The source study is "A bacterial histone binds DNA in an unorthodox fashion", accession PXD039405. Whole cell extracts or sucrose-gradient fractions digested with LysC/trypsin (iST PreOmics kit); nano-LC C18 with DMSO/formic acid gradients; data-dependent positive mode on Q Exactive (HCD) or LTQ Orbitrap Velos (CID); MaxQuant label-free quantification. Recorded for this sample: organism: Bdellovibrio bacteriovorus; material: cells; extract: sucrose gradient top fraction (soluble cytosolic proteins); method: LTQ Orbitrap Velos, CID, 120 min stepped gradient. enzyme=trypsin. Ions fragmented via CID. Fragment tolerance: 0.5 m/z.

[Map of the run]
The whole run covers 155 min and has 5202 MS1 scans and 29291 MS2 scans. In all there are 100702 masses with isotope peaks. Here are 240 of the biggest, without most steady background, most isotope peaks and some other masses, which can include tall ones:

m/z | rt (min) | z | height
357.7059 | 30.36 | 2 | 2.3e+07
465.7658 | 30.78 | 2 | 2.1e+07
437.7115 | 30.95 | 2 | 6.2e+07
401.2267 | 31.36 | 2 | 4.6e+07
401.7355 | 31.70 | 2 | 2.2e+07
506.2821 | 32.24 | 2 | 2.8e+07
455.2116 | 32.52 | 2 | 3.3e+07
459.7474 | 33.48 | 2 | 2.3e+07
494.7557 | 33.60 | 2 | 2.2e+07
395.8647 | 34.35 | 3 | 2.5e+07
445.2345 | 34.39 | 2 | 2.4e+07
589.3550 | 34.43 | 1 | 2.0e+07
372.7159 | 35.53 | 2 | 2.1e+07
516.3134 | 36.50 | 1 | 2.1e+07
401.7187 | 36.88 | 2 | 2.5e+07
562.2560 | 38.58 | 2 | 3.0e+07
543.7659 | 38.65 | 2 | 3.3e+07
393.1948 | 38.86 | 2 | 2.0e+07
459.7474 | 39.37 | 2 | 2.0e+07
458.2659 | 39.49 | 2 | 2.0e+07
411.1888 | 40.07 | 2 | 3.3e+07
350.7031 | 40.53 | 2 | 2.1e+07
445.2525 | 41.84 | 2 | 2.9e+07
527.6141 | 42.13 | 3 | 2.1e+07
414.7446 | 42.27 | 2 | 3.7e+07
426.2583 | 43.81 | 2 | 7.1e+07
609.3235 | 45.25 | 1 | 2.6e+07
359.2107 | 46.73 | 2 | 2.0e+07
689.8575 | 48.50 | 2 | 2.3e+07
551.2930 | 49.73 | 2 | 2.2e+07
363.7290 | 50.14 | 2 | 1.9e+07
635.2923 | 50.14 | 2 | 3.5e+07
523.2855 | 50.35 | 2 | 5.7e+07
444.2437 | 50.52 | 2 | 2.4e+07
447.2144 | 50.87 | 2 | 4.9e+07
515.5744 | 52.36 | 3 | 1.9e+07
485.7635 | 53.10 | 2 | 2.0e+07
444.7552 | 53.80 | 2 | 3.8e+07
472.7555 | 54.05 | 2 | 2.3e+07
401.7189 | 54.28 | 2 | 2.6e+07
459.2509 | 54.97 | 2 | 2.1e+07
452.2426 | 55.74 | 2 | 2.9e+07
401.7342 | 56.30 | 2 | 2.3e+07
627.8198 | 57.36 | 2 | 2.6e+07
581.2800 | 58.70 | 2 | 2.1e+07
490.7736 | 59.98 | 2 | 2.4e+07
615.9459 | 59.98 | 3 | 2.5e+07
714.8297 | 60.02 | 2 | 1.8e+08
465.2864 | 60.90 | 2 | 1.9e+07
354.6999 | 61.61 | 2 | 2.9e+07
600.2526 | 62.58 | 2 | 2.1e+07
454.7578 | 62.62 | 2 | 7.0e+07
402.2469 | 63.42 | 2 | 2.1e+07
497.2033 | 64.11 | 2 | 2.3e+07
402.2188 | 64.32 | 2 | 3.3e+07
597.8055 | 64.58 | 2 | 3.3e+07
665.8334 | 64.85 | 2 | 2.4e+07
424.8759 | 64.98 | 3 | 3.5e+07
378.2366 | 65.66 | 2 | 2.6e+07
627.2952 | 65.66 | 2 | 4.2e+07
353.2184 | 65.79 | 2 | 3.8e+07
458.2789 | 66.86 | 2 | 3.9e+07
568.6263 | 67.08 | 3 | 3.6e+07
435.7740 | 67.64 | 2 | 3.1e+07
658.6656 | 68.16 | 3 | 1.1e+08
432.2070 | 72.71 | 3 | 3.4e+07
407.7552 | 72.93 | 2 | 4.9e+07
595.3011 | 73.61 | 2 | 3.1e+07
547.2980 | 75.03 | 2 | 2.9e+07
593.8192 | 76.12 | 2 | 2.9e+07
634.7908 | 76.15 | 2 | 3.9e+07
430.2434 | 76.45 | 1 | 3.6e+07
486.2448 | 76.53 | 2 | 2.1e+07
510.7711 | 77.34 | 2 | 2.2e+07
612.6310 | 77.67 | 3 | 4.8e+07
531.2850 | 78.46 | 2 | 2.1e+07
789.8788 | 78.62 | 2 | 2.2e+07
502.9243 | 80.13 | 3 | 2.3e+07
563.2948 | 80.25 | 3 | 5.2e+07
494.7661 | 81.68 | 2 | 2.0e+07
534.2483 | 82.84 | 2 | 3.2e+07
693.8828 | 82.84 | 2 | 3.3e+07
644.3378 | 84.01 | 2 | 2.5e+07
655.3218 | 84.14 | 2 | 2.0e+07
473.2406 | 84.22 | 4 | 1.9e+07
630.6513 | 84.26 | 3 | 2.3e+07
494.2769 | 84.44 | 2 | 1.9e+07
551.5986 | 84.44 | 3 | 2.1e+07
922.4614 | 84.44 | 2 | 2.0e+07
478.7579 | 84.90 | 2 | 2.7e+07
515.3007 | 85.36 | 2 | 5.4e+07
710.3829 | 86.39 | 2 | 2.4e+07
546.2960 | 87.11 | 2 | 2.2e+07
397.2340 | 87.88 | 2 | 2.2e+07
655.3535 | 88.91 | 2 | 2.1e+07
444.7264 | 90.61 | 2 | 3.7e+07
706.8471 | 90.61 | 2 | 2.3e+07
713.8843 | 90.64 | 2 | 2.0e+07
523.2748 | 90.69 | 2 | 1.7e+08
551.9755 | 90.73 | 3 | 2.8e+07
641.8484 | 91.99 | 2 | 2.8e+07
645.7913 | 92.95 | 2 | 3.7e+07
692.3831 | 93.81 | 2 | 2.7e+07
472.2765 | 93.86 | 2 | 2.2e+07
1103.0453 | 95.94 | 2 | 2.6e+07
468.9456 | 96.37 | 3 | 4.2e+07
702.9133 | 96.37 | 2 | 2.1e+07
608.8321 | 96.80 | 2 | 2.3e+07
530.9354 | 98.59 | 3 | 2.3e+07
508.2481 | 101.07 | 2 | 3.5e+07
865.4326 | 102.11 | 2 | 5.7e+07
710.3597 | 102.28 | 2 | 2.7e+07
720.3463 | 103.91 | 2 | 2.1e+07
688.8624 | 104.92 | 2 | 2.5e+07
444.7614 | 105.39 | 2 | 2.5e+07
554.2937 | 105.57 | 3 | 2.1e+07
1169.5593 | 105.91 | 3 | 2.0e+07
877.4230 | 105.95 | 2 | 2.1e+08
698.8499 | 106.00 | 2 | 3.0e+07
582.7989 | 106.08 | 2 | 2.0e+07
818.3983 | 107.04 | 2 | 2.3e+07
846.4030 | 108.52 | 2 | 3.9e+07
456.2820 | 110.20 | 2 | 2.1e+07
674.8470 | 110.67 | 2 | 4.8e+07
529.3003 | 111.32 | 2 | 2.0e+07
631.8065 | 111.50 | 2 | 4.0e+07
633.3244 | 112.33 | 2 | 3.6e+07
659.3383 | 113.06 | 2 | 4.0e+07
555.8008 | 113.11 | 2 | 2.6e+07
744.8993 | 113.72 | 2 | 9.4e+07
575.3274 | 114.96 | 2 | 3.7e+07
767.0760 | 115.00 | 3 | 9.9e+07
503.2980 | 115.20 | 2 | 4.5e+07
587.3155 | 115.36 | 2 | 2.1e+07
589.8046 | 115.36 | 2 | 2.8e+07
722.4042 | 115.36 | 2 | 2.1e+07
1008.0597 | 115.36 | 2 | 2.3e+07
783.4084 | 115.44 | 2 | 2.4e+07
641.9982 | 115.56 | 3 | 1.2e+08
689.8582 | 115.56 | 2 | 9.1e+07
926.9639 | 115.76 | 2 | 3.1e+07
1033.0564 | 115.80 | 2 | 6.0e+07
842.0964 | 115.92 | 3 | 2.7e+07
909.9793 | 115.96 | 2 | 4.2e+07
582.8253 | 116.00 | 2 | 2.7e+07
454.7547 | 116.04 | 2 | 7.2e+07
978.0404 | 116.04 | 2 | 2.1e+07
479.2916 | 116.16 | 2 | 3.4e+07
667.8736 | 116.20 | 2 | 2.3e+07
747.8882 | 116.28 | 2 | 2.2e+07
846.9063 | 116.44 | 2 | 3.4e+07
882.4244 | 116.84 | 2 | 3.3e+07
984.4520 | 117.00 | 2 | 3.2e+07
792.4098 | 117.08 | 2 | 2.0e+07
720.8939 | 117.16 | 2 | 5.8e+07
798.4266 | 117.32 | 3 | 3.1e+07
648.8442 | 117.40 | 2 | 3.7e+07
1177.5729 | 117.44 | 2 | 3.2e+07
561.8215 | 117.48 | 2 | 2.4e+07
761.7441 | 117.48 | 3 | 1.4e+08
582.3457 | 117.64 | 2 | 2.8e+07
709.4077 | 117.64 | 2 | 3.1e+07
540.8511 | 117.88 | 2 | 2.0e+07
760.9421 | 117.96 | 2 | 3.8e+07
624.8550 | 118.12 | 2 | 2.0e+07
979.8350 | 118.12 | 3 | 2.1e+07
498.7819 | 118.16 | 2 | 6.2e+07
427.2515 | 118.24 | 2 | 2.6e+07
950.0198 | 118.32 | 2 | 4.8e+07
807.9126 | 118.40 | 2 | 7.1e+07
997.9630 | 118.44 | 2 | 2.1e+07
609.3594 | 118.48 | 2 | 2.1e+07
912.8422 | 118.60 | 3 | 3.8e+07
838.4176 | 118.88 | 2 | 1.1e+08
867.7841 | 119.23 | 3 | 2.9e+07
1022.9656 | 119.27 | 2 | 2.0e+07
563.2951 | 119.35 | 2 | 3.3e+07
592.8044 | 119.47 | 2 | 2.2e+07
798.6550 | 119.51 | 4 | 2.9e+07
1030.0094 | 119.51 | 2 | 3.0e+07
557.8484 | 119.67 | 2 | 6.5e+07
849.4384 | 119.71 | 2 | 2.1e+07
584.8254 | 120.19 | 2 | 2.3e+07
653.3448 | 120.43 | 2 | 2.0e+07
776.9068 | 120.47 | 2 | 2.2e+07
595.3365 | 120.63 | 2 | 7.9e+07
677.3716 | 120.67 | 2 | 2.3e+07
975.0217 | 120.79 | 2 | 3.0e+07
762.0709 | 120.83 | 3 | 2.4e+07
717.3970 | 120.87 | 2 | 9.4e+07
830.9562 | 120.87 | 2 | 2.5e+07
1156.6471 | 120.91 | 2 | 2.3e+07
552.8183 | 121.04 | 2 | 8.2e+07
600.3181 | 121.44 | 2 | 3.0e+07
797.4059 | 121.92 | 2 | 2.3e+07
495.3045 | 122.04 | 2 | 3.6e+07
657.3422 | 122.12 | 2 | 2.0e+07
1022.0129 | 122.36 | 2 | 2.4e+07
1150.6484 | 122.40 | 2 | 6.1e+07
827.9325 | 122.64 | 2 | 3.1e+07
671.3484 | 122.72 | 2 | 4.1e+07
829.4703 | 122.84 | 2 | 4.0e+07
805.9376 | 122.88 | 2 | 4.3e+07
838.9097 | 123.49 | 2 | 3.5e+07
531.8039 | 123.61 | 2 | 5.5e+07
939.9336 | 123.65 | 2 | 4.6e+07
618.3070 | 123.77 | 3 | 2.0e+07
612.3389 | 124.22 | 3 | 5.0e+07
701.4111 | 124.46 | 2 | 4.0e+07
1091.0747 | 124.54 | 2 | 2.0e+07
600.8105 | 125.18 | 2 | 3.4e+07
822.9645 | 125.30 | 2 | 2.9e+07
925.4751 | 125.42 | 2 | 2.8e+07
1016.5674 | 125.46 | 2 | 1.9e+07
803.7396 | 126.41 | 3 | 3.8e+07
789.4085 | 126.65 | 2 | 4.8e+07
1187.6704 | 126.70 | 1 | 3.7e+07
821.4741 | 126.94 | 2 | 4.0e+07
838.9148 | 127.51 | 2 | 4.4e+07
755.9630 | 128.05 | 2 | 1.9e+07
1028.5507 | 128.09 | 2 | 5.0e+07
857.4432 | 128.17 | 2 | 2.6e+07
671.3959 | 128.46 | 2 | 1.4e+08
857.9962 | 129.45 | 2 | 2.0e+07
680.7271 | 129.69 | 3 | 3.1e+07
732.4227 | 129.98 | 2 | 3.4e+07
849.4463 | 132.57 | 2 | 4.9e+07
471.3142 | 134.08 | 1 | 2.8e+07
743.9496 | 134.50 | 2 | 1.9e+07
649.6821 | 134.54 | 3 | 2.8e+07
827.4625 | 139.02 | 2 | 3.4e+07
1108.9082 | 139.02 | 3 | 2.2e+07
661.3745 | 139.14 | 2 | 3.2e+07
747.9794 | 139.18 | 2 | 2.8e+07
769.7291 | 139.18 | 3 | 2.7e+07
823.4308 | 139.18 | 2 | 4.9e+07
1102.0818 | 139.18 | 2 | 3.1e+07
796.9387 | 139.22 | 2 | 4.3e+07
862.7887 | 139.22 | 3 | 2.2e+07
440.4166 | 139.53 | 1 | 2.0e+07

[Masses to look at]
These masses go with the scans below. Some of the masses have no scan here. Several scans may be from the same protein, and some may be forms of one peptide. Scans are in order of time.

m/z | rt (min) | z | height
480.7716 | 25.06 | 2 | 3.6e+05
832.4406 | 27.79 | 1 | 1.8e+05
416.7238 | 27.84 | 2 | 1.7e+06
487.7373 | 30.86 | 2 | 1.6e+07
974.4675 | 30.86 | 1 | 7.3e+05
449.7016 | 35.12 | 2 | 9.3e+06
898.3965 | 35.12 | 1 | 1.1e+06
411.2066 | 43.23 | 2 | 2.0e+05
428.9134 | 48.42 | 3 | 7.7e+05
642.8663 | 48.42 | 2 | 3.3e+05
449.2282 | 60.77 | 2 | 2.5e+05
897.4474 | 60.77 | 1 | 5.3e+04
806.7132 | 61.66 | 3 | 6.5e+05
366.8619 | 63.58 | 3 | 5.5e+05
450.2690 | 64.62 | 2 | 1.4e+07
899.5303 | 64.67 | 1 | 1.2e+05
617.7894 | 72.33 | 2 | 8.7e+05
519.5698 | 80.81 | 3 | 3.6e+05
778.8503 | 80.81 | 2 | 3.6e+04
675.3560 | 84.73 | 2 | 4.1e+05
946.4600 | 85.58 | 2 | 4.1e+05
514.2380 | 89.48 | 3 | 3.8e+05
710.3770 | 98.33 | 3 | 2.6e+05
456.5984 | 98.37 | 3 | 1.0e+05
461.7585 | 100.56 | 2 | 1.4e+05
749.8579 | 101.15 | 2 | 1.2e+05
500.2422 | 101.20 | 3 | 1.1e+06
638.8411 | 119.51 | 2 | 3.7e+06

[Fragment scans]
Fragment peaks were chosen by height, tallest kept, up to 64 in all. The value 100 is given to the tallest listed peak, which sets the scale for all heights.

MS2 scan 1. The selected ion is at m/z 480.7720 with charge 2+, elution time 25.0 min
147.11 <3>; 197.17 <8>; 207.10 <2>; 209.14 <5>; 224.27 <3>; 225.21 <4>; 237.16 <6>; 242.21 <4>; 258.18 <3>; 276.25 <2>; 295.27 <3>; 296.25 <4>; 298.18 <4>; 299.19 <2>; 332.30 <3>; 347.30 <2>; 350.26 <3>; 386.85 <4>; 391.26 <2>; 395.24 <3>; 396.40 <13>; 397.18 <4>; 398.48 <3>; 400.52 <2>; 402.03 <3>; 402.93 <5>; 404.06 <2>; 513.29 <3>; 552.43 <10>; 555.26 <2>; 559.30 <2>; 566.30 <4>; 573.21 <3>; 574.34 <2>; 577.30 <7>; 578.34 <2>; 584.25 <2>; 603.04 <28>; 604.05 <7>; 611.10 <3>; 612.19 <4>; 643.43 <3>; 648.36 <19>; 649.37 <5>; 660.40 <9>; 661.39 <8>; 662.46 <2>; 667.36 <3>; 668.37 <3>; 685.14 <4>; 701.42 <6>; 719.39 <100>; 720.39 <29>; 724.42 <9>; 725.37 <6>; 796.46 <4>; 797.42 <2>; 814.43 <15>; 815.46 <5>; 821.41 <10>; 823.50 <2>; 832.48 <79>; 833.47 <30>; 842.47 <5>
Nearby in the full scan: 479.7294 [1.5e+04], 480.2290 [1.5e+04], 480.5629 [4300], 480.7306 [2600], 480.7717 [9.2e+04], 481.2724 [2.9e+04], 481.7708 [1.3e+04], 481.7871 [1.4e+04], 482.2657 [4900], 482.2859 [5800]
Fragment assignments: y(7) (719.39), y(8) (832.48), y(8) 13C (833.47), y(7) 13C (720.39), y(6) (648.36), b(8) (814.43), y(5) (577.30), y(7)-H2O (701.42), y(6) 13C (649.37), b(2)-NH3 (225.21), b(6)-H2O (566.30), b(8)-H2O (796.46), b(2) (242.21), b(3)-NH3 (296.25), y(2)-H2O (258.18), b(5) (513.29), b(3)-H2O (295.27), b(7)-NH3 (668.37), b(7)-H2O (667.36), y(1) (147.11), b(2)-H2O (224.27), y(5)-H2O (559.30), y(5) 13C (578.34), y(2) (276.25)
Best match: KLAAEATEK
Confidence: almost certain, 99%
Protein: Large ribosomal subunit protein bL9 (rplI, Q6MRP1)

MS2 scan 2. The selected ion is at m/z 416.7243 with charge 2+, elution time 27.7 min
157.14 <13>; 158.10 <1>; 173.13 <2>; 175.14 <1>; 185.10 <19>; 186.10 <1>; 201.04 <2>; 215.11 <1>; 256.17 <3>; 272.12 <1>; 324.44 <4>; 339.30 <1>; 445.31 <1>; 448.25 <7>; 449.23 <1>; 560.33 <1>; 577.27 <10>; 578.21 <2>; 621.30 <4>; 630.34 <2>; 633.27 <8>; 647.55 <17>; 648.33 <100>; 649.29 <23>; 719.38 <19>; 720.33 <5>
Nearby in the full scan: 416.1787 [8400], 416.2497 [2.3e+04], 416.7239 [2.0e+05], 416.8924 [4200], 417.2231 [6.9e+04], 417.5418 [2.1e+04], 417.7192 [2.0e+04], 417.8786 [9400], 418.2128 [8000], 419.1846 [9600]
Against scan 1, the neutral mass is about 128.10 Da lighter. Shared peaks include scan 1's y(5), y(6) and y(7).
Fragment assignments: y(6) (648.33), y(6) 13C (649.29), b(2) (185.10), y(7) (719.38), a(2) (157.14), y(5) (577.27), y(4) (448.25), y(7) 13C (720.33), b(3) (256.17), y(5) 13C (578.21), y(4) 13C (449.23)
Best match: LAAEATEK
Confidence: almost certain, 99%
Protein: Large ribosomal subunit protein bL9 (rplI, Q6MRP1)

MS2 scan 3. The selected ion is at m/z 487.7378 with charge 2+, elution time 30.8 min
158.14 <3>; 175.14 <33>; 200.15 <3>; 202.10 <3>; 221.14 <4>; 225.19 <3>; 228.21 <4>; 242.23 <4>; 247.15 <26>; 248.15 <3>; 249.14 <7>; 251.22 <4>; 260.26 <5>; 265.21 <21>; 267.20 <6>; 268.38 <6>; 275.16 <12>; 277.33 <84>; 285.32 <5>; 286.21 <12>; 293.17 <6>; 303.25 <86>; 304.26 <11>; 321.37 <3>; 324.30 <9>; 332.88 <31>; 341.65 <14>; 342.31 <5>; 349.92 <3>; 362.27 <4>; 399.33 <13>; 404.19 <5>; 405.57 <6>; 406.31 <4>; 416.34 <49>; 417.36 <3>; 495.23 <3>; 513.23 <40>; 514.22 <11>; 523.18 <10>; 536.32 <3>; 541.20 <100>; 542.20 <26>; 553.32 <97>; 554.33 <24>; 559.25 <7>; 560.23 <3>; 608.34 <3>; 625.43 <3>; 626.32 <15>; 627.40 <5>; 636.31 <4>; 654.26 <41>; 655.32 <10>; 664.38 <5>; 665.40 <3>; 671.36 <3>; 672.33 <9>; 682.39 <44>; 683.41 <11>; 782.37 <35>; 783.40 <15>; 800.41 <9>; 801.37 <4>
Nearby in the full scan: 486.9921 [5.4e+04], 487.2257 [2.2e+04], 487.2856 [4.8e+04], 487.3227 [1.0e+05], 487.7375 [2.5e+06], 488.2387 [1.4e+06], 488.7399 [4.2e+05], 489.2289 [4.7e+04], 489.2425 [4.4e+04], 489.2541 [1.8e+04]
Fragment assignments: b(4)-H2O (541.20), y(4) (553.32), y(2) (303.25), y(4)++ (277.33), y(3) (416.34), y(5) (682.39), b(5)-H2O (654.26), b(6)-H2O (782.37), y(1) (175.14), b(4)-H2O 13C (542.20), y(4) 13C (554.33), a(2) (265.21), b(6)-H2O 13C (783.40), y(5)++ (341.65), y(3)-NH3 (399.33), b(2)-H2O (275.16), y(2)-NH3 (286.21), y(5) 13C (683.41), b(5)-H2O 13C (655.32), b(6) (800.41), b(5) (672.33), b(4) (559.25), b(2) (293.17), b(3)-H2O (404.19), y(5)-H2O (664.38), b(6) 13C (801.37), y(1)-NH3 (158.14), y(3) 13C (417.36), y(4)-NH3 (536.32), b(4) 13C (560.23)
Best match: EYEHLQR
Confidence: almost certain, 99%
Protein: Large ribosomal subunit protein bL9 (rplI, Q6MRP1)

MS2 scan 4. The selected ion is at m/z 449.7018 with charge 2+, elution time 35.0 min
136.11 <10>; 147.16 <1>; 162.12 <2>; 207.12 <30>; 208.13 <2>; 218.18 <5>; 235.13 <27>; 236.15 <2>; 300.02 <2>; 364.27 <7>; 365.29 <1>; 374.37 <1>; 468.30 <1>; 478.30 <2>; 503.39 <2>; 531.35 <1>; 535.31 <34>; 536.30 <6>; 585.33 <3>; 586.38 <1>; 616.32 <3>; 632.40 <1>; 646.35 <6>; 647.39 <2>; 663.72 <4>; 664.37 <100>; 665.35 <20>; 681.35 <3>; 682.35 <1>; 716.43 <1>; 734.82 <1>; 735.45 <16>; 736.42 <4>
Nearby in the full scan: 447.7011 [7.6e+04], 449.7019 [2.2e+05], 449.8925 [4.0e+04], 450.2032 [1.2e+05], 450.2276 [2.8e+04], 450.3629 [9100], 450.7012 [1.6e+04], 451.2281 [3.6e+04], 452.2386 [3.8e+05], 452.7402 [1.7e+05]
Fragment assignments: y(6) (664.37), y(5) (535.31), a(2) (207.12), b(2) (235.13), y(6) 13C (665.35), y(7) (735.45), b(3) (364.27), y(5) 13C (536.30), y(6)-H2O (646.35), y(2) (218.18), y(7) 13C (736.42), b(6) (681.35), y(4) (478.30), b(6) 13C (682.35), y(1) (147.16), b(3) 13C (365.29)
Best match: YAEGMEAK
Confidence: almost certain, 99%
Protein: Large ribosomal subunit protein bL9 (rplI, Q6MRP1)

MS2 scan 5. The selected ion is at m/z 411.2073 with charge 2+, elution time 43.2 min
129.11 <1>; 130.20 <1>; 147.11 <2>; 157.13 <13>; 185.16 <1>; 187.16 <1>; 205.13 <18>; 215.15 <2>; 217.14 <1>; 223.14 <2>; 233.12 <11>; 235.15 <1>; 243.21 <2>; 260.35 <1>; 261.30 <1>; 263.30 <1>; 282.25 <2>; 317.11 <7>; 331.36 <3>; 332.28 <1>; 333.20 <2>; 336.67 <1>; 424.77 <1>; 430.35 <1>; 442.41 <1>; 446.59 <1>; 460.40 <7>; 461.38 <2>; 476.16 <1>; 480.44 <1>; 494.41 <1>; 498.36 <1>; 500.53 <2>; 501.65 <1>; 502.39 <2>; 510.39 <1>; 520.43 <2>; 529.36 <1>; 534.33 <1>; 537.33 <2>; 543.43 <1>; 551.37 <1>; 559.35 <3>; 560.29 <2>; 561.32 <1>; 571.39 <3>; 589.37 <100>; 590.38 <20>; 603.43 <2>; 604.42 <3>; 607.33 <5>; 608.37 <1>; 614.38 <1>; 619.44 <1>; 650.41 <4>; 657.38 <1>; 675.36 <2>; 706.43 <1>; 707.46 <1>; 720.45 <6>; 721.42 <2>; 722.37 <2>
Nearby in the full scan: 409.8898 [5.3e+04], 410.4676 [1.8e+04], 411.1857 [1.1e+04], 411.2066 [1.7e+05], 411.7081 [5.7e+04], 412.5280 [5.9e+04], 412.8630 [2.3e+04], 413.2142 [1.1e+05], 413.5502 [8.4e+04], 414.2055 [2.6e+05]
Fragment assignments: y(5) (589.37), y(5) 13C (590.38), a(2) (205.13), b(2) (233.12), y(4) (460.40), y(6) (720.45), y(5)-H2O (571.39), y(3) (331.36), b(6) (675.36), y(6) 13C (721.42), y(2)-NH3 (243.21), y(4) 13C (461.38)
Best match: TMEEALK
Confidence: almost certain, 99%
Protein: Peptidase, M16 family (Bd1078, Q6MNZ4)

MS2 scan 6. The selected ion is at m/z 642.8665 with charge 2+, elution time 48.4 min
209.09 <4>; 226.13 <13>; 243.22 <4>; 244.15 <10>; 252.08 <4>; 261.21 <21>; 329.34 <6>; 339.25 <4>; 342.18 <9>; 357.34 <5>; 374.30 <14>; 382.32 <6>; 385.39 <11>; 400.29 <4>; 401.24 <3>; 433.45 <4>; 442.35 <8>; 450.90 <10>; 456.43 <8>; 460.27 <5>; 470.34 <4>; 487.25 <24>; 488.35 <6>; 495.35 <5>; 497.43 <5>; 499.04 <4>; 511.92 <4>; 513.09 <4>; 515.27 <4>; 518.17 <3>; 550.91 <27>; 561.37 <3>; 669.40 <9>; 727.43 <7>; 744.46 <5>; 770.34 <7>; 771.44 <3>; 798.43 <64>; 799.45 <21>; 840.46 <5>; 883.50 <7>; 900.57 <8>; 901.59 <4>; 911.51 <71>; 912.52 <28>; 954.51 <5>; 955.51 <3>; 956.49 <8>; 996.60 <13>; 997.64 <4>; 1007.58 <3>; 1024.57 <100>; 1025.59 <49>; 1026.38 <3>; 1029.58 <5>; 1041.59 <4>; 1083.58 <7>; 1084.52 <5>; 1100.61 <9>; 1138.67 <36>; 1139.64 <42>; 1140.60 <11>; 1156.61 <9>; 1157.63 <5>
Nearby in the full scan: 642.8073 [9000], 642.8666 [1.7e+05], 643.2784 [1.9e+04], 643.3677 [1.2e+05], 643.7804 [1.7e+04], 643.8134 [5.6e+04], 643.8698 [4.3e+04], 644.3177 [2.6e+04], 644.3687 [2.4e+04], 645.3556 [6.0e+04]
Fragment assignments: b(9) (1024.57), b(8) (911.51), b(7) (798.43), b(9) 13C (1025.59), b(10) (1138.67), b(8) 13C (912.52), y(9)++ (550.91), y(4) (487.25), y(2) (261.21), b(7) 13C (799.45), y(3) (374.30), a(9) (996.60), b(4) (385.39), y(2)-NH3 (244.15), y(7)++ (450.90), b(6) (669.40), y(9) (1100.61), y(7) (900.57), y(6)-NH3 (727.43), y(9)-NH3 (1083.58), y(4) 13C (488.35), y(6) (744.46), y(8) (1029.58), y(9)-NH3 13C (1084.52), y(2)-H2O (243.22), y(8)++ (515.27), y(7) 13C (901.59), y(4)-NH3 (470.34), b(9)-NH3 (1007.58)
Best match: ALAERQELLNK
Confidence: almost certain, 99%
Protein: Large ribosomal subunit protein bL9 (rplI, Q6MRP1)

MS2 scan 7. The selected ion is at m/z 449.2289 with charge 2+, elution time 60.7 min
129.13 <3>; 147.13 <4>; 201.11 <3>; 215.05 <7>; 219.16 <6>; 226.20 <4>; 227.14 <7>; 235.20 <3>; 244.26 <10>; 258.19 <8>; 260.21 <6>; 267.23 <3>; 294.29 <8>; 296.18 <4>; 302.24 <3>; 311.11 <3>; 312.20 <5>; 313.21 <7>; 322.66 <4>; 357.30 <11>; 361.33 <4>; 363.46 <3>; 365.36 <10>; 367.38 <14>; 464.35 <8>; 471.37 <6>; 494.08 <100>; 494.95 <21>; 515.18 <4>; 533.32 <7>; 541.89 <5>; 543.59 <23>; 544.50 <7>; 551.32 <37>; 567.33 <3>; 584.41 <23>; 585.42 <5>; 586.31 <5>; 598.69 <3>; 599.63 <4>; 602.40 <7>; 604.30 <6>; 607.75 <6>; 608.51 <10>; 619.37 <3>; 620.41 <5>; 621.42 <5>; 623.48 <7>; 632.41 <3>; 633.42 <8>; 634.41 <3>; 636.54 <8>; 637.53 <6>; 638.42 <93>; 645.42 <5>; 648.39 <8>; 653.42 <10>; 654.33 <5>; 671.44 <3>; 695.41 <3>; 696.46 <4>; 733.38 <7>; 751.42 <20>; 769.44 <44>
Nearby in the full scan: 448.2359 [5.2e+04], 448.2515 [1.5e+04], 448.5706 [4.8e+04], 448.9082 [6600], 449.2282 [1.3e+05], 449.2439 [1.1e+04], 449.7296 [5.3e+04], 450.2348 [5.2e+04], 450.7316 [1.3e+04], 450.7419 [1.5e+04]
Fragment assignments: y(6) (638.42), y(7) (769.44), y(5) (551.32), b(8) (751.42), y(3) (365.36), y(4) (464.35), y(2) (294.29), b(6) (533.32), b(8)-H2O (733.38), b(3) (260.21), b(7) (604.30), b(7)-H2O (586.31), y(6)-H2O (620.41), y(1) (147.13)
Best match: GAMSSVAFK
Confidence: almost certain, 99%
Protein: ADP-L-glycero-D-manno-heptose-6-epimerase (rfaD, Q6MHK5)

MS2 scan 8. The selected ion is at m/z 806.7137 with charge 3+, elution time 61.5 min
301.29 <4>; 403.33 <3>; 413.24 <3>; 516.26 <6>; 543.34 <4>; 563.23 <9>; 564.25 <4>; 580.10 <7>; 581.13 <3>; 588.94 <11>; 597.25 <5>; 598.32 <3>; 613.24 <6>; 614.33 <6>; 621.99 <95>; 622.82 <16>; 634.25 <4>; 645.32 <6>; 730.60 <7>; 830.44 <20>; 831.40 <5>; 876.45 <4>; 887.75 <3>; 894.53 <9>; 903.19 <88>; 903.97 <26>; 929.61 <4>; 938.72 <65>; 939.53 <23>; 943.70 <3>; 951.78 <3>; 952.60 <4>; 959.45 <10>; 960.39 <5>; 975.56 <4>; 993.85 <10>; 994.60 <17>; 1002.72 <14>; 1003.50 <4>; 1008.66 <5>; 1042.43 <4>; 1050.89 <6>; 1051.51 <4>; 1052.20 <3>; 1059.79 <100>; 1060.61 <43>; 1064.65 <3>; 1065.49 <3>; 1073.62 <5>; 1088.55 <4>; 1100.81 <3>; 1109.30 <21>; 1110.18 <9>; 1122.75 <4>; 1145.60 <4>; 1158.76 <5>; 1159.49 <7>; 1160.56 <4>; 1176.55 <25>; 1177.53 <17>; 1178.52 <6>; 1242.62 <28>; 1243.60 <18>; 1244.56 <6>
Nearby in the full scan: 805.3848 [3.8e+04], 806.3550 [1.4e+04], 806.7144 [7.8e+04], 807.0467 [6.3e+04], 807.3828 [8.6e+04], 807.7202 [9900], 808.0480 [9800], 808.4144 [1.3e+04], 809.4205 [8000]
Fragment assignments: y(19)++ (1059.79), y(11)++ (621.99), y(16)++ (903.19), y(17)++ (938.72), y(11) (1242.62), b(11) (1176.55), y(20)++ (1109.30), y(7) (830.44), y(11) 13C (1243.60), b(11) 13C (1177.53), y(18)++ (1002.72), b(11)++ (588.94), y(18)-H2O++ or y(18)-NH3++ (993.85), y(8) (959.45), b(14)++ (730.60), y(4) (516.26), y(5) (645.32), b(6)-NH3 (597.25), b(19)++ (1008.66), y(7) 13C (831.40), b(5) (543.34), b(3) (301.29), b(21)++ (1122.75), y(9) (1088.55), y(10) (1145.60), y(3) (403.33)
Best match: NSVNQAPEHAQPGEEGQEIEVR
Confidence: almost certain, 99%
Protein: GTPase Obg (obg, Q6MGS5)

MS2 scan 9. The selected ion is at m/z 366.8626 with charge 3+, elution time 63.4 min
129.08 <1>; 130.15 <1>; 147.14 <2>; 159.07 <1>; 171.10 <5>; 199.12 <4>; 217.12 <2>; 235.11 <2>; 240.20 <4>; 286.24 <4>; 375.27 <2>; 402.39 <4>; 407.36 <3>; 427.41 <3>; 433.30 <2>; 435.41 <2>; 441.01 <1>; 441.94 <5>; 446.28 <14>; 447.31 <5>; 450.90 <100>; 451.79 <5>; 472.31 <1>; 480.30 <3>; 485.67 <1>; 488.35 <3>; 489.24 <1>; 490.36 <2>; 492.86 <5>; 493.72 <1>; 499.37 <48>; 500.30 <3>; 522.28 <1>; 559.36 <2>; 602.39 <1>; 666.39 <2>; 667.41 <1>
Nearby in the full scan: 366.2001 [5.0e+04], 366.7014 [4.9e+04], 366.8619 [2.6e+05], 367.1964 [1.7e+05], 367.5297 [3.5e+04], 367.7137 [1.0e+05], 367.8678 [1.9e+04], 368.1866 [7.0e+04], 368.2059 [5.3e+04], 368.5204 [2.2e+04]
Fragment assignments: y(7)++ (450.90), y(8)++ (499.37), a(2) (171.10), y(6)++ (402.39), b(2) (199.12), y(4) (480.30), y(5) (666.39), b(4) (433.30), y(5) 13C (667.41)
Best match: TPPHWYGLK
Confidence: almost certain, 99%
Protein: ADP-L-glycero-D-manno-heptose-6-epimerase (rfaD, Q6MHK5)

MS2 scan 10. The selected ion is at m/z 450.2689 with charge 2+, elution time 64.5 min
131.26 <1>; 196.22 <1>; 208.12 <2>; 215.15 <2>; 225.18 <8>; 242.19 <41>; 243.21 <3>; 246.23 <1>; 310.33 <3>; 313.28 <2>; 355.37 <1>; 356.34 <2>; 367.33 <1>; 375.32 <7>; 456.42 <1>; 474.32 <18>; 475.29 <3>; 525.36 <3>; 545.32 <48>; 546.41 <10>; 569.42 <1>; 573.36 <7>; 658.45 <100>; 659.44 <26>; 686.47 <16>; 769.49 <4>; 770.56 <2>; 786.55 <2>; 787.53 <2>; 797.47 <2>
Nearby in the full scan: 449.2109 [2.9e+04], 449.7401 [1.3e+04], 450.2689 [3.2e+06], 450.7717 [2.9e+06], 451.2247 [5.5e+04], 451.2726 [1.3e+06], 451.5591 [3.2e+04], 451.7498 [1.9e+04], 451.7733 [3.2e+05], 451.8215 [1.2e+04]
Fragment assignments: y(6) (658.45), y(5) (545.32), b(2) (242.19), y(6) 13C (659.44), y(4) (474.32), y(5) 13C (546.41), b(2)-NH3 (225.18), y(3) (375.32), y(7)-NH3 (769.49), b(5) (525.36), y(4) 13C (475.29), y(7)-NH3 13C (770.56), y(2) (246.23)
Best match: IQIAVERA
Confidence: almost certain, 99%
Protein: Large ribosomal subunit protein bL9 (rplI, Q6MRP1)

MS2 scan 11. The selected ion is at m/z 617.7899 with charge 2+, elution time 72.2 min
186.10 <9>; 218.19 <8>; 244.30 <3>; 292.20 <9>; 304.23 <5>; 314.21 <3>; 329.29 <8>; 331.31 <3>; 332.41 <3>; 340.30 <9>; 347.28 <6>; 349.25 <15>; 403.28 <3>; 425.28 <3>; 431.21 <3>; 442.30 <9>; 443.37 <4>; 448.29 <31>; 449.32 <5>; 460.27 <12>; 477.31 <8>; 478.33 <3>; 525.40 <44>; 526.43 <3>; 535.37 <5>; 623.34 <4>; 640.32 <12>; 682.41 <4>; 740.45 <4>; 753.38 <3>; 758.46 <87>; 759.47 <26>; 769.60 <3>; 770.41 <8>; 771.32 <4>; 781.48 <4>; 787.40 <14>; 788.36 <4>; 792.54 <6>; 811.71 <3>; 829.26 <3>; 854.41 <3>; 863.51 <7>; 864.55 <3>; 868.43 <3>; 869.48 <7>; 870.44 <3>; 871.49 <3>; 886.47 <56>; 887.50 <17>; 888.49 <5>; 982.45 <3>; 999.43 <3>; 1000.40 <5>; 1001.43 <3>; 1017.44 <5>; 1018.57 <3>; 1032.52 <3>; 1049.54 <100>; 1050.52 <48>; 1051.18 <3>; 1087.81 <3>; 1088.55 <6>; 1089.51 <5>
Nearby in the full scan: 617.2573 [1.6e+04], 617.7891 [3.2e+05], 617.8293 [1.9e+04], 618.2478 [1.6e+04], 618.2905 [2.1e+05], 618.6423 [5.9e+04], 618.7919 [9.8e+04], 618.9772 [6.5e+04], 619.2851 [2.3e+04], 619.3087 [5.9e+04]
Fragment assignments: y(8) (1049.54), y(6) (758.46), y(7) (886.47), y(8) 13C (1050.52), y(8)++ (525.40), y(4) (448.29), y(6) 13C (759.47), y(7) 13C (887.50), b(3) (349.25), b(6) (787.40), b(5) (640.32), b(4)-NH3 (460.27), b(2) (186.10), y(2) (218.19), b(6)-NH3 (770.41), b(4) (477.31), y(3)-H2O (329.29), y(7)-NH3 (869.48), b(9) (1088.55), y(3) (347.28), b(8) (1017.44), b(7) (888.49), b(9) 13C (1089.51), b(8)-NH3 (1000.40), b(5)-NH3 (623.34), b(6) 13C (788.36), b(6)-NH3 13C (771.32), y(6)-H2O (740.45), b(8)-H2O (999.43), y(8)-NH3 (1032.52), b(8) 13C (1018.57), b(8)-NH3 13C (1001.43), b(7)-NH3 (871.49), y(4)-NH3 (431.21), b(3)-H2O (331.31), b(4) 13C (478.33), y(7)-H2O (868.43)
Best match: GQYQYFTEAK
Confidence: almost certain, 99%
Protein: ADP-L-glycero-D-manno-heptose-6-epimerase (rfaD, Q6MHK5)

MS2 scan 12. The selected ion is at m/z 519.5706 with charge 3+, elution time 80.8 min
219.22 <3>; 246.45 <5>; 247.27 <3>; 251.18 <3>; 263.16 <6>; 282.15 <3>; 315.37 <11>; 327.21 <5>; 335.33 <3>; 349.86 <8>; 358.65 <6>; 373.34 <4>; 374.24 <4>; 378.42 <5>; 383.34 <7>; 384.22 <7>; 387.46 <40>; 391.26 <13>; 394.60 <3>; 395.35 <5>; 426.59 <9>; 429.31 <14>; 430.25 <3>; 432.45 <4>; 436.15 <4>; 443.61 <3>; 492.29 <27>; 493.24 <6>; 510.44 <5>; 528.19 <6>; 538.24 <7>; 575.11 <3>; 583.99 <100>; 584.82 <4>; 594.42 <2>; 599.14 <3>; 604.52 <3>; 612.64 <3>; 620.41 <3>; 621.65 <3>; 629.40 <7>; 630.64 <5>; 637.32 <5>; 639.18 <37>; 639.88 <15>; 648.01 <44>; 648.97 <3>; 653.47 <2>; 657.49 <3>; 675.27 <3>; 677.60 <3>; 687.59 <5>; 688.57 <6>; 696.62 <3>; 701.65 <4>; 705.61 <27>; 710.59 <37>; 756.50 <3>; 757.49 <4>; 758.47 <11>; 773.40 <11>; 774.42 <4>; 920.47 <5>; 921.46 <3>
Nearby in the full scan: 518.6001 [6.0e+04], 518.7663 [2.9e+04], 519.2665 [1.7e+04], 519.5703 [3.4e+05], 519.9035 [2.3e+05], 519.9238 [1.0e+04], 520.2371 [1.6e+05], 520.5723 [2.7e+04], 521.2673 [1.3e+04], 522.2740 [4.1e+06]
Fragment assignments: y(10)++ (583.99), y(11)++ (648.01), y(7)++ (387.46), y(12)++ (705.61), y(4) (492.29), b(3) (391.26), y(7) (773.40), y(5)++ (315.37), y(11)-H2O+++ or y(11)-NH3+++ (426.59), y(6)-H2O++ (349.86), b(4) (538.24), y(5) (629.40), b(2) (263.16), y(4) 13C (493.24), b(5) (637.32), y(8) (920.47), y(7) 13C (774.42), y(8) 13C (921.46)
Best match: M(+15.99)DQFVFGSHPYGR
Confidence: almost certain, 99%
Protein: Peptidase, M16 family (Bd1078, Q6MNZ4)

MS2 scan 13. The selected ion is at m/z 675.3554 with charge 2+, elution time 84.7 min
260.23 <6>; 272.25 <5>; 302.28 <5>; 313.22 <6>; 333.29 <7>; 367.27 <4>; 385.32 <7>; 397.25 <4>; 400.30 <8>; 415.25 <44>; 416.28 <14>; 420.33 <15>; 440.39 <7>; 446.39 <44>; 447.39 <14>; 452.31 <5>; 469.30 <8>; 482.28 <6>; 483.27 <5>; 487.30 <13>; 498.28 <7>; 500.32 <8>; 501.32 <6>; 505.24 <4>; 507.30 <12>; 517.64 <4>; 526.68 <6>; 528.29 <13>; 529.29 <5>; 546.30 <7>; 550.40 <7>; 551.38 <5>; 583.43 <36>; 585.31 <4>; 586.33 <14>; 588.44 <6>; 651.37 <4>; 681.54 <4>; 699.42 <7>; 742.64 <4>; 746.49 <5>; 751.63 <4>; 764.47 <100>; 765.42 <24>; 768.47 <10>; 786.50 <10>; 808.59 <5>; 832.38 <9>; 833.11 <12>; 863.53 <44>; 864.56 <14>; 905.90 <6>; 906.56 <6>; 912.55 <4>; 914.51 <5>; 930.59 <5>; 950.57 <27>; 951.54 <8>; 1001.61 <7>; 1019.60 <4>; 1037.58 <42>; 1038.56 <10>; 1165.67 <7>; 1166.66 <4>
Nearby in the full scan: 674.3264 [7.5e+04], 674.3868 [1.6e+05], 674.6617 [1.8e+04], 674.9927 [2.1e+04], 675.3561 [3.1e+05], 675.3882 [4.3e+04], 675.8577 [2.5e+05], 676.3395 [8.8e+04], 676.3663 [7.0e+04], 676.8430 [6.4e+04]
Fragment assignments: y(7) (764.47), y(8) (863.53), y(10) (1037.58), y(11)++ (583.43), y(9) (950.57), y(7) 13C (765.42), y(3) (420.33), y(8) 13C (864.56), b(6) (586.33), b(5) (487.30), y(4) (507.30), b(8) (786.50), y(10) 13C (1038.56), b(8)-H2O (768.47), y(9) 13C (951.54), b(5)-H2O (469.30), b(4) (400.30), y(11) (1165.67), y(2) (333.29), b(7) (699.42), y(5)-H2O (546.30), b(3) (313.22), y(7)-H2O (746.49), b(10) (930.59), y(6) (651.37), b(7)-H2O (681.54), b(10)-H2O (912.55), y(10)-H2O (1019.60), y(11) 13C (1166.66)
Best match: LAQSSVLSGSSWK
Confidence: almost certain, 99%
Protein: ASP external chaperone domain-containing protein (Bd0375, Q6MQT5)

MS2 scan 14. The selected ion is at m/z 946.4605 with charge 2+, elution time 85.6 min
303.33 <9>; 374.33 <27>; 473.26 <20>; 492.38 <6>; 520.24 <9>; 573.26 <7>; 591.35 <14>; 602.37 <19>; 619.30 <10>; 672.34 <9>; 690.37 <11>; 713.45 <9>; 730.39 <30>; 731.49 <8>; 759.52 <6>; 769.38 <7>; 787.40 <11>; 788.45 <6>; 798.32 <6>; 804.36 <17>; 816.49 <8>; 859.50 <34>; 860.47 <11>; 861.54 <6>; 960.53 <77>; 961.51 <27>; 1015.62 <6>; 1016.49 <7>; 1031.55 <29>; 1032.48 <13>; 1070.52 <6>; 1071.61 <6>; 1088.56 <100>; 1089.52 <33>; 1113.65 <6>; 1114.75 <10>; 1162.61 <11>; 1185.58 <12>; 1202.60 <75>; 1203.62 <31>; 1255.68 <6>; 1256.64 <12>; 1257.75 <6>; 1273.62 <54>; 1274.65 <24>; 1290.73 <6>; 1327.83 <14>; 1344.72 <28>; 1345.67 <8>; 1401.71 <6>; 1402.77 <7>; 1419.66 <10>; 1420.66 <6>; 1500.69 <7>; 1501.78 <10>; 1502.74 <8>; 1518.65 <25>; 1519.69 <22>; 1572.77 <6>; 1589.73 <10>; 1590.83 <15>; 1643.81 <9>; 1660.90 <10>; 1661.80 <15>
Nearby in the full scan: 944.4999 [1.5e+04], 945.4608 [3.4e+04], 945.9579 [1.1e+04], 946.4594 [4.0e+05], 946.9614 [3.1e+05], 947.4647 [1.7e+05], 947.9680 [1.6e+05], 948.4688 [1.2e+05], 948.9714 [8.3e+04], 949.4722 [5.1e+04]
Fragment assignments: y(11) (1088.56), y(9) (960.53), y(12) (1202.60), y(13) (1273.62), y(8) (859.50), y(11) 13C (1089.52), y(12) 13C (1203.62), y(7) (730.39), y(10) (1031.55), y(14) (1344.72), y(9) 13C (961.51), y(4) (374.33), b(15) (1518.65), y(13) 13C (1274.65), b(15) 13C (1519.69), y(5) (473.26), y(6) (602.37), b(8) (804.36), a(6) (591.35), y(10) 13C (1032.48), y(13)-NH3 (1256.64), y(12)-NH3 (1185.58), b(7) (690.37), y(8) 13C (860.47), b(8)-NH3 (787.40), b(12) (1162.61), b(16) (1589.73), b(17) (1660.90), b(6) (619.30), b(14) (1419.66), b(15)-NH3 (1501.78), b(17)-NH3 (1643.81), a(5) (520.24), y(3) (303.33), y(7)-NH3 (713.45), b(7)-H2O (672.34), y(14) 13C (1345.67), b(15)-NH3 13C (1502.74), y(7) 13C (731.49), b(15)-H2O (1500.69), b(14)-NH3 (1402.77), b(11)-NH3 (1016.49), b(14)-H2O (1401.71), y(11)-H2O (1070.52), y(13)-H2O (1255.68), b(14) 13C (1420.66), b(16)-NH3 (1572.77), b(11)-H2O (1015.62), b(13) (1290.73), y(13)-NH3 13C (1257.75), b(8)-NH3 13C (788.45)
Best match: VVSDFAANGATEQEVAAGR
Confidence: almost certain, 99%
Protein: Peptidase, M16 family (Bd1078, Q6MNZ4)

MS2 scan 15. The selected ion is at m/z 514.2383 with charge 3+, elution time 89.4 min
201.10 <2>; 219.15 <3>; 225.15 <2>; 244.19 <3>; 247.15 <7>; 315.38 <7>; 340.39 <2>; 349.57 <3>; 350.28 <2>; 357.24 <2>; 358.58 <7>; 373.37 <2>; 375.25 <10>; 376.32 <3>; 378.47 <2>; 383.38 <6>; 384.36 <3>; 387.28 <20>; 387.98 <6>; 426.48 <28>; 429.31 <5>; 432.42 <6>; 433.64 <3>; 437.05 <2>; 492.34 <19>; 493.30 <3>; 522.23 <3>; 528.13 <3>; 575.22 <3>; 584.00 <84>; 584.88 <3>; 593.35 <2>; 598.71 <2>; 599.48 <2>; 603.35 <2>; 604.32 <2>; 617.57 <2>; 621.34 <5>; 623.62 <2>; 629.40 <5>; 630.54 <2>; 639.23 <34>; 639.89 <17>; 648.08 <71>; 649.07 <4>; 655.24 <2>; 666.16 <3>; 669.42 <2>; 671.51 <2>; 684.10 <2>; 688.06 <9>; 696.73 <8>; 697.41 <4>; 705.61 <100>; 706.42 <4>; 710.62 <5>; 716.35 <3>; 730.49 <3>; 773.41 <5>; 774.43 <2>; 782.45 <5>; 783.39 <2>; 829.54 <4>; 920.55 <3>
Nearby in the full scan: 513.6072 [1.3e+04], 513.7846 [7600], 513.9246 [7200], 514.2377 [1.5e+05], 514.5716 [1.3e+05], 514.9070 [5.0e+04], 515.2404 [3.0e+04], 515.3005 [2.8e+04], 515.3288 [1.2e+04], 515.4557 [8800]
Against scan 12, this peptide measures about 16.00 Da lighter. Shared peaks include that scan's y(4), y(5), y(7), y(7)++, y(8), y(10)++, y(11)++ and y(12)++. Shifted by that mass: scan 12's b(2) to 247.15, b(3) to 375.25, b(4) to 522.23, b(5) to 621.34.
Fragment assignments: y(12)++ (705.61), y(10)++ (584.00), y(11)++ (648.08), y(11)-H2O+++ (426.48), y(7)++ (387.28), y(4) (492.34), b(3) (375.25), b(2) (247.15), y(7) (773.41), b(5) (621.34), y(5) (629.40), a(2) (219.15), y(4) 13C (493.30), b(3) 13C (376.32), b(4) (522.23), y(8) (920.55), y(6) (716.35), y(7) 13C (774.43), y(5) 13C (630.54), b(3)-H2O (357.24), b(5)-H2O (603.35)
Best match: MDQFVFGSHPYGR
Confidence: almost certain, 99%
Protein: Peptidase, M16 family (Bd1078, Q6MNZ4)

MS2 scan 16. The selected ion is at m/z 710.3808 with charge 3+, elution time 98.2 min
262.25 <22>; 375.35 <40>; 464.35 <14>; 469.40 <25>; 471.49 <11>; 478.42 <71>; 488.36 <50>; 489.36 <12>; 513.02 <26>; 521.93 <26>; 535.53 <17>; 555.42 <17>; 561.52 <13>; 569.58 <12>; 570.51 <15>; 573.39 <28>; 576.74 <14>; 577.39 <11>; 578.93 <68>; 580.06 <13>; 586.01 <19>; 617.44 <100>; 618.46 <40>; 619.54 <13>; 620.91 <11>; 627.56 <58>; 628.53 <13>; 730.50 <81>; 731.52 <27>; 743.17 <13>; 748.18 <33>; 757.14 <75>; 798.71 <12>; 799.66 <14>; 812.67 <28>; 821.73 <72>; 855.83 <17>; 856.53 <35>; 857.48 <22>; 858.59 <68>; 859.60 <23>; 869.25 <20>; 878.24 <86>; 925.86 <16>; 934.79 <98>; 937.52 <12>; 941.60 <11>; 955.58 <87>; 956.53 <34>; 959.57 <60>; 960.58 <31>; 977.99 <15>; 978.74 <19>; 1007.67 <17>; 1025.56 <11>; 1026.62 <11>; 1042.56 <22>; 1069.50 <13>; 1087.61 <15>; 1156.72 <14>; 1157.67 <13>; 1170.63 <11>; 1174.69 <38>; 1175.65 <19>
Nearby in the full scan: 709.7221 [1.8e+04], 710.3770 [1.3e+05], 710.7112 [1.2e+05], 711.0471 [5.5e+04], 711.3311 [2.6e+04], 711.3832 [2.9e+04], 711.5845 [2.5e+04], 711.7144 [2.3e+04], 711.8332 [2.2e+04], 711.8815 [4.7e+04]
Fragment assignments: y(5) (617.44), b(17)++ (934.79), b(9) (955.58), b(16)++ (878.24), y(6) (730.50), b(14)++ (757.14), b(15)++ (821.73), b(9)++ (478.42), y(7) (858.59), y(8) (959.57), b(12)-H2O++ (627.56), y(4) (488.36), y(5) 13C (618.46), y(3) (375.35), y(10) (1174.69), b(8) (856.53), b(9) 13C (956.53), b(14)-H2O++ (748.18), y(8) 13C (960.58), b(5) (573.39), b(15)-H2O++ (812.67), y(6) 13C (731.52), b(10)++ (521.93), b(10)-H2O++ (513.02), b(9)-H2O++ or b(4)-NH3 (469.40), y(7) 13C (859.60), b(10) (1042.56), y(2) (262.25), b(8) 13C (857.48), b(16)-H2O++ (869.25), b(11)++ (586.01), y(10) 13C (1175.65), b(5)-H2O (555.42), y(9)-H2O++ (535.53), y(9) (1087.61), b(18)++ (977.99), y(10)-H2O (1156.72), y(10)-H2O 13C (1157.67), y(4) 13C (489.36), b(9)-H2O (937.52), b(11) (1170.63), y(8)-H2O (941.60)
Best match: ERLSSEPGVSQTQLEILSR
Confidence: almost certain, 99%
Protein: ASP external chaperone domain-containing protein (Bd0375, Q6MQT5)

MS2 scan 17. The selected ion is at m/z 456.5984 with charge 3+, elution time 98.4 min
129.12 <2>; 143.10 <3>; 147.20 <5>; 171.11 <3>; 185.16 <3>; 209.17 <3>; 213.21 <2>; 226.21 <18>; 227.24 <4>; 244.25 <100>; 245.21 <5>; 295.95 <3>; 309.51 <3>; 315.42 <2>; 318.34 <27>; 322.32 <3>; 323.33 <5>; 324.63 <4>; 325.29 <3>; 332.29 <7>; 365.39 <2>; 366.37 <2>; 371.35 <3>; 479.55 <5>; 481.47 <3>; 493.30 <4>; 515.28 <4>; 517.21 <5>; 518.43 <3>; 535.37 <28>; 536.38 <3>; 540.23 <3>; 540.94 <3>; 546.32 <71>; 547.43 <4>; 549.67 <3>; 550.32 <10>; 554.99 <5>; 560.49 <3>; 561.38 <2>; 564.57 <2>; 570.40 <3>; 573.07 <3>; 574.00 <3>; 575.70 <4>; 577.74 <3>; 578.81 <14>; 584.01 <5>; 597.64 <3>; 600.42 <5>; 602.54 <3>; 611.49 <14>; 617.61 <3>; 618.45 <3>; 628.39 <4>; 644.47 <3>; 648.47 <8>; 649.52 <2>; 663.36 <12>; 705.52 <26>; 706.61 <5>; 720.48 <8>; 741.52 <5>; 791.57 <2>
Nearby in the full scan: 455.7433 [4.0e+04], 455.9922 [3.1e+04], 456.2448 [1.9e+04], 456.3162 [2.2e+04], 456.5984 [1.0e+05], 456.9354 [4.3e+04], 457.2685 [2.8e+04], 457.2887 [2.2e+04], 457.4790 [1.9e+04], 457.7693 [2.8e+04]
Fragment assignments: y(4) (535.37), y(6) (705.52), b(13)++ (611.49), b(8) (663.36), b(7) (550.32), b(9) (720.48), y(5) (648.47), y(6) 13C (706.61), y(1) (147.20), b(6) (493.30), y(4) 13C (536.38), y(5) 13C (649.52)
Best match: GAHAGVGLGIQFLK
Confidence: almost certain, 99%
Protein: GTPase Obg (obg, Q6MGS5)

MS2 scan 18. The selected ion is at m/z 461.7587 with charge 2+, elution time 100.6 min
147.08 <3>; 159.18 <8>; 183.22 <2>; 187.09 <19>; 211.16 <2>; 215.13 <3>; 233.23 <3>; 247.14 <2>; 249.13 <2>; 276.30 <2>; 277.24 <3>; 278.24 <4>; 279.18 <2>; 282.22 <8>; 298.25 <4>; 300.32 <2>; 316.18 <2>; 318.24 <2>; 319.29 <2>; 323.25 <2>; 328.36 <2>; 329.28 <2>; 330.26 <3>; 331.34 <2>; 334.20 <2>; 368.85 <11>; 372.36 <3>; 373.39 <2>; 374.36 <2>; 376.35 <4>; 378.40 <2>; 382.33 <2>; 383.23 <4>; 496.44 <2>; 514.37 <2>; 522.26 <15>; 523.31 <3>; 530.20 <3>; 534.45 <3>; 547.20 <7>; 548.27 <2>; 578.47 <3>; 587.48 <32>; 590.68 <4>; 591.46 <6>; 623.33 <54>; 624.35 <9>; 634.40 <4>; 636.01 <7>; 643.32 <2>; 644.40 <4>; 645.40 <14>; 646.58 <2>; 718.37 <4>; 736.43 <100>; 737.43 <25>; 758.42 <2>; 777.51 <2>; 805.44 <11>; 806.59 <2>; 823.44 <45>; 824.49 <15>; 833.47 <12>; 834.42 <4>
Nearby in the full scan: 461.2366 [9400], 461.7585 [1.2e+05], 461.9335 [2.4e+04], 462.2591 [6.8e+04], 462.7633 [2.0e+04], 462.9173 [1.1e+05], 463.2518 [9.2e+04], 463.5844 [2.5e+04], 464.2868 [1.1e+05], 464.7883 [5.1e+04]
Fragment assignments: y(6) (736.43), y(5) (623.33), y(7) (823.44), y(6) 13C (737.43), b(2) (187.09), y(4) (522.26), y(7) 13C (824.49), b(6) (645.40), y(6)++ (368.85), y(7)-H2O (805.44), y(5) 13C (624.35), a(2) (159.18), b(3)-H2O (282.22), y(6)-H2O (718.37), y(2) (278.24), b(4)-H2O (383.23), y(4) 13C (523.31), y(1) (147.08), b(5) (514.37), b(7)-H2O (758.42), b(6) 13C (646.58), b(3) (300.32), y(7)-H2O 13C (806.59)
Best match: VSLTLMMK
Confidence: almost certain, 99%
Protein: Peptidase, M16 family (Bd1078, Q6MNZ4)

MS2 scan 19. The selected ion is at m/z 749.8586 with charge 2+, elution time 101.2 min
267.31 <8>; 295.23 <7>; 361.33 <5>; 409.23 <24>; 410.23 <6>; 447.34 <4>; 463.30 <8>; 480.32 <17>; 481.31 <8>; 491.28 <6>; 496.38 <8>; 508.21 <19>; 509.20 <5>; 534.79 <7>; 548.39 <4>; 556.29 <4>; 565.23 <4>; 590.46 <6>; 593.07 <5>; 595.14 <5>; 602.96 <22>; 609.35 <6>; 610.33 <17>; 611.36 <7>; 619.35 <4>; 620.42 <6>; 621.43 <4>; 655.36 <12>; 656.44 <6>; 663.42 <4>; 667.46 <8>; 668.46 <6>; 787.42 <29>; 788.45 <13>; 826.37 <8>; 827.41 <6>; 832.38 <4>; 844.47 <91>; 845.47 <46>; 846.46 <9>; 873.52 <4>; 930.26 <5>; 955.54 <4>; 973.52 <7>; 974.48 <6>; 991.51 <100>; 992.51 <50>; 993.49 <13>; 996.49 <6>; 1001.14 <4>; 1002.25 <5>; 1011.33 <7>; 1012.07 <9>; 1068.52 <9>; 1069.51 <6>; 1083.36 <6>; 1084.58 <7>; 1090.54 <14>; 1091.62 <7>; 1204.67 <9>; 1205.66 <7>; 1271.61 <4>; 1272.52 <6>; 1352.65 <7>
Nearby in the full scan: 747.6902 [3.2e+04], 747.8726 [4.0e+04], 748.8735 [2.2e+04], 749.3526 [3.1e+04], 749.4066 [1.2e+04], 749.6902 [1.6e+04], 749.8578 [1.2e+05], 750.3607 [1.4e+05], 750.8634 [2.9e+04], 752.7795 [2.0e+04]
Fragment assignments: y(8) (991.51), y(7) (844.47), y(8) 13C (992.51), y(7) 13C (845.47), y(6) (787.42), b(3) (409.23), y(10)++ (602.96), b(4) (508.21), a(4) (480.32), y(9) (1090.54), y(6) 13C (788.45), b(5) (655.36), y(10) (1204.67), y(7)-H2O (826.37), y(11)-H2O++ (667.46), a(2) or y(2)-NH3 (267.31), y(8)++ (496.38), b(2) (295.23), y(9) 13C (1091.62), b(11) (1352.65), y(10) 13C (1205.66), y(8)-H2O (973.52), b(5) 13C (656.44), b(4)-NH3 (491.28), b(3) 13C (410.23), b(4) 13C (509.20), y(3) (447.34)
Best match: FFNVFGPNEYHK
Confidence: almost certain, 99%
Protein: ADP-L-glycero-D-manno-heptose-6-epimerase (rfaD, Q6MHK5)

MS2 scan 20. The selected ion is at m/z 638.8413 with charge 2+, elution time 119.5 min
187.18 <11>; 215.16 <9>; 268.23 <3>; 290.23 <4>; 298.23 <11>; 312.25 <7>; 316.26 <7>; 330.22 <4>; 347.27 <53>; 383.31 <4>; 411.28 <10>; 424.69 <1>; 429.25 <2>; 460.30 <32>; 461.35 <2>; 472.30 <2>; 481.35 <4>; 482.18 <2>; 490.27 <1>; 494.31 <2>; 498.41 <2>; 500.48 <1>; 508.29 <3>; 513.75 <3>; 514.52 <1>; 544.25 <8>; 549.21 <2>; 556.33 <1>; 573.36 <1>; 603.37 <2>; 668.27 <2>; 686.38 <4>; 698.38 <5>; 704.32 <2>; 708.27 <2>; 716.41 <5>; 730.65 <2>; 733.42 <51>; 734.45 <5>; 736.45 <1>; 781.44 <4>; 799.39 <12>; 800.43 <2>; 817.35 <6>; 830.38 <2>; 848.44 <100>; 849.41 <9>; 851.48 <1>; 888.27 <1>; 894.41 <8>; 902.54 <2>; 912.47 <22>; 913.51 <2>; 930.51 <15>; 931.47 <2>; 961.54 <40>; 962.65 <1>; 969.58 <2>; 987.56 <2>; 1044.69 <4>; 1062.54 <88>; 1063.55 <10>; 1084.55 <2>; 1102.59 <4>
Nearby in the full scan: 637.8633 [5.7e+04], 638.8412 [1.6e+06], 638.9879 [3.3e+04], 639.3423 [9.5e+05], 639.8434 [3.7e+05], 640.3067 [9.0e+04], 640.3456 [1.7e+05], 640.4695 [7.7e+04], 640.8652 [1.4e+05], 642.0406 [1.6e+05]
Fragment assignments: no assignments
Best match: no reliable match

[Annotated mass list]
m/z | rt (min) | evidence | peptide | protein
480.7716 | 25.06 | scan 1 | KLAAEATEK | rplI
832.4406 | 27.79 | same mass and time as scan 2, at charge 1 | LAAEATEK | rplI
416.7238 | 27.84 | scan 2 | LAAEATEK | rplI
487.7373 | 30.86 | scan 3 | EYEHLQR | rplI
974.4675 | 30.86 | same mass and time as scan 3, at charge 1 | EYEHLQR | rplI
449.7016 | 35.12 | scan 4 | YAEGMEAK | rplI
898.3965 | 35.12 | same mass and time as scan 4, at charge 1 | YAEGMEAK | rplI
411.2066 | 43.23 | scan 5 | TMEEALK | Peptidase, M16 family (Q6MNZ4)
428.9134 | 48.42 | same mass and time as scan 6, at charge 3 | ALAERQELLNK | rplI
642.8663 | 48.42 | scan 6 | ALAERQELLNK | rplI
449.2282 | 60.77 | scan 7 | GAMSSVAFK | rfaD
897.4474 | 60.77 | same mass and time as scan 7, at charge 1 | GAMSSVAFK | rfaD
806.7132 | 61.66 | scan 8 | NSVNQAPEHAQPGEEGQEIEVR | obg
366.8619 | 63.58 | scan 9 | TPPHWYGLK | rfaD
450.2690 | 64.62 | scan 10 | IQIAVERA | rplI
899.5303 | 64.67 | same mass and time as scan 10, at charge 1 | IQIAVERA | rplI
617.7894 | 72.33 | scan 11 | GQYQYFTEAK | rfaD
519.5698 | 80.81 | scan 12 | M(+15.99)DQFVFGSHPYGR | Peptidase, M16 family (Q6MNZ4)
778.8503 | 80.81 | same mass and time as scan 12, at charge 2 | M(+15.99)DQFVFGSHPYGR | Peptidase, M16 family (Q6MNZ4)
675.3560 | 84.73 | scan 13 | LAQSSVLSGSSWK | ASP external chaperone domain-containing protein (Q6MQT5)
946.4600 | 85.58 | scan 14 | VVSDFAANGATEQEVAAGR | Peptidase, M16 family (Q6MNZ4)
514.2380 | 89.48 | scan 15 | MDQFVFGSHPYGR | Peptidase, M16 family (Q6MNZ4)
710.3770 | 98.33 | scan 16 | ERLSSEPGVSQTQLEILSR | ASP external chaperone domain-containing protein (Q6MQT5)
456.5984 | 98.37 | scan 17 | GAHAGVGLGIQFLK | obg
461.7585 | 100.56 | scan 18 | VSLTLMMK | Peptidase, M16 family (Q6MNZ4)
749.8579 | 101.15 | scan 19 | FFNVFGPNEYHK | rfaD
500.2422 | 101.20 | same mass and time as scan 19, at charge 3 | FFNVFGPNEYHK | rfaD
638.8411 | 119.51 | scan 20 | unassigned | -

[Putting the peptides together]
- Scans 1, 2, 3, 4, 6 and 10: 6 peptides of Large ribosomal subunit protein bL9 (rplI, Q6MRP1). These scans cover residues 34-42, 46-52, 61-71 and 132-147 of its 147 residues.
- Scans 5, 12, 14, 15 and 18: 4 peptides of Peptidase, M16 family (Bd1078, Q6MNZ4). These scans cover residues 71-78, 189-201 and 361-386 of its 473 residues.
- Scans 7, 9, 11 and 19: 4 peptides of ADP-L-glycero-D-manno-heptose-6-epimerase (rfaD, Q6MHK5). These scans cover residues 158-187 and 278-287 of its 322 residues.
- Scans 8 and 17: 2 peptides of GTPase Obg (obg, Q6MGS5). These scans cover residues 130-151 and 218-231 of its 343 residues.
- Scans 13 and 16: 2 peptides of ASP external chaperone domain-containing protein (Bd0375, Q6MQT5). These scans cover residues 100-112 and 222-240 of its 245 residues.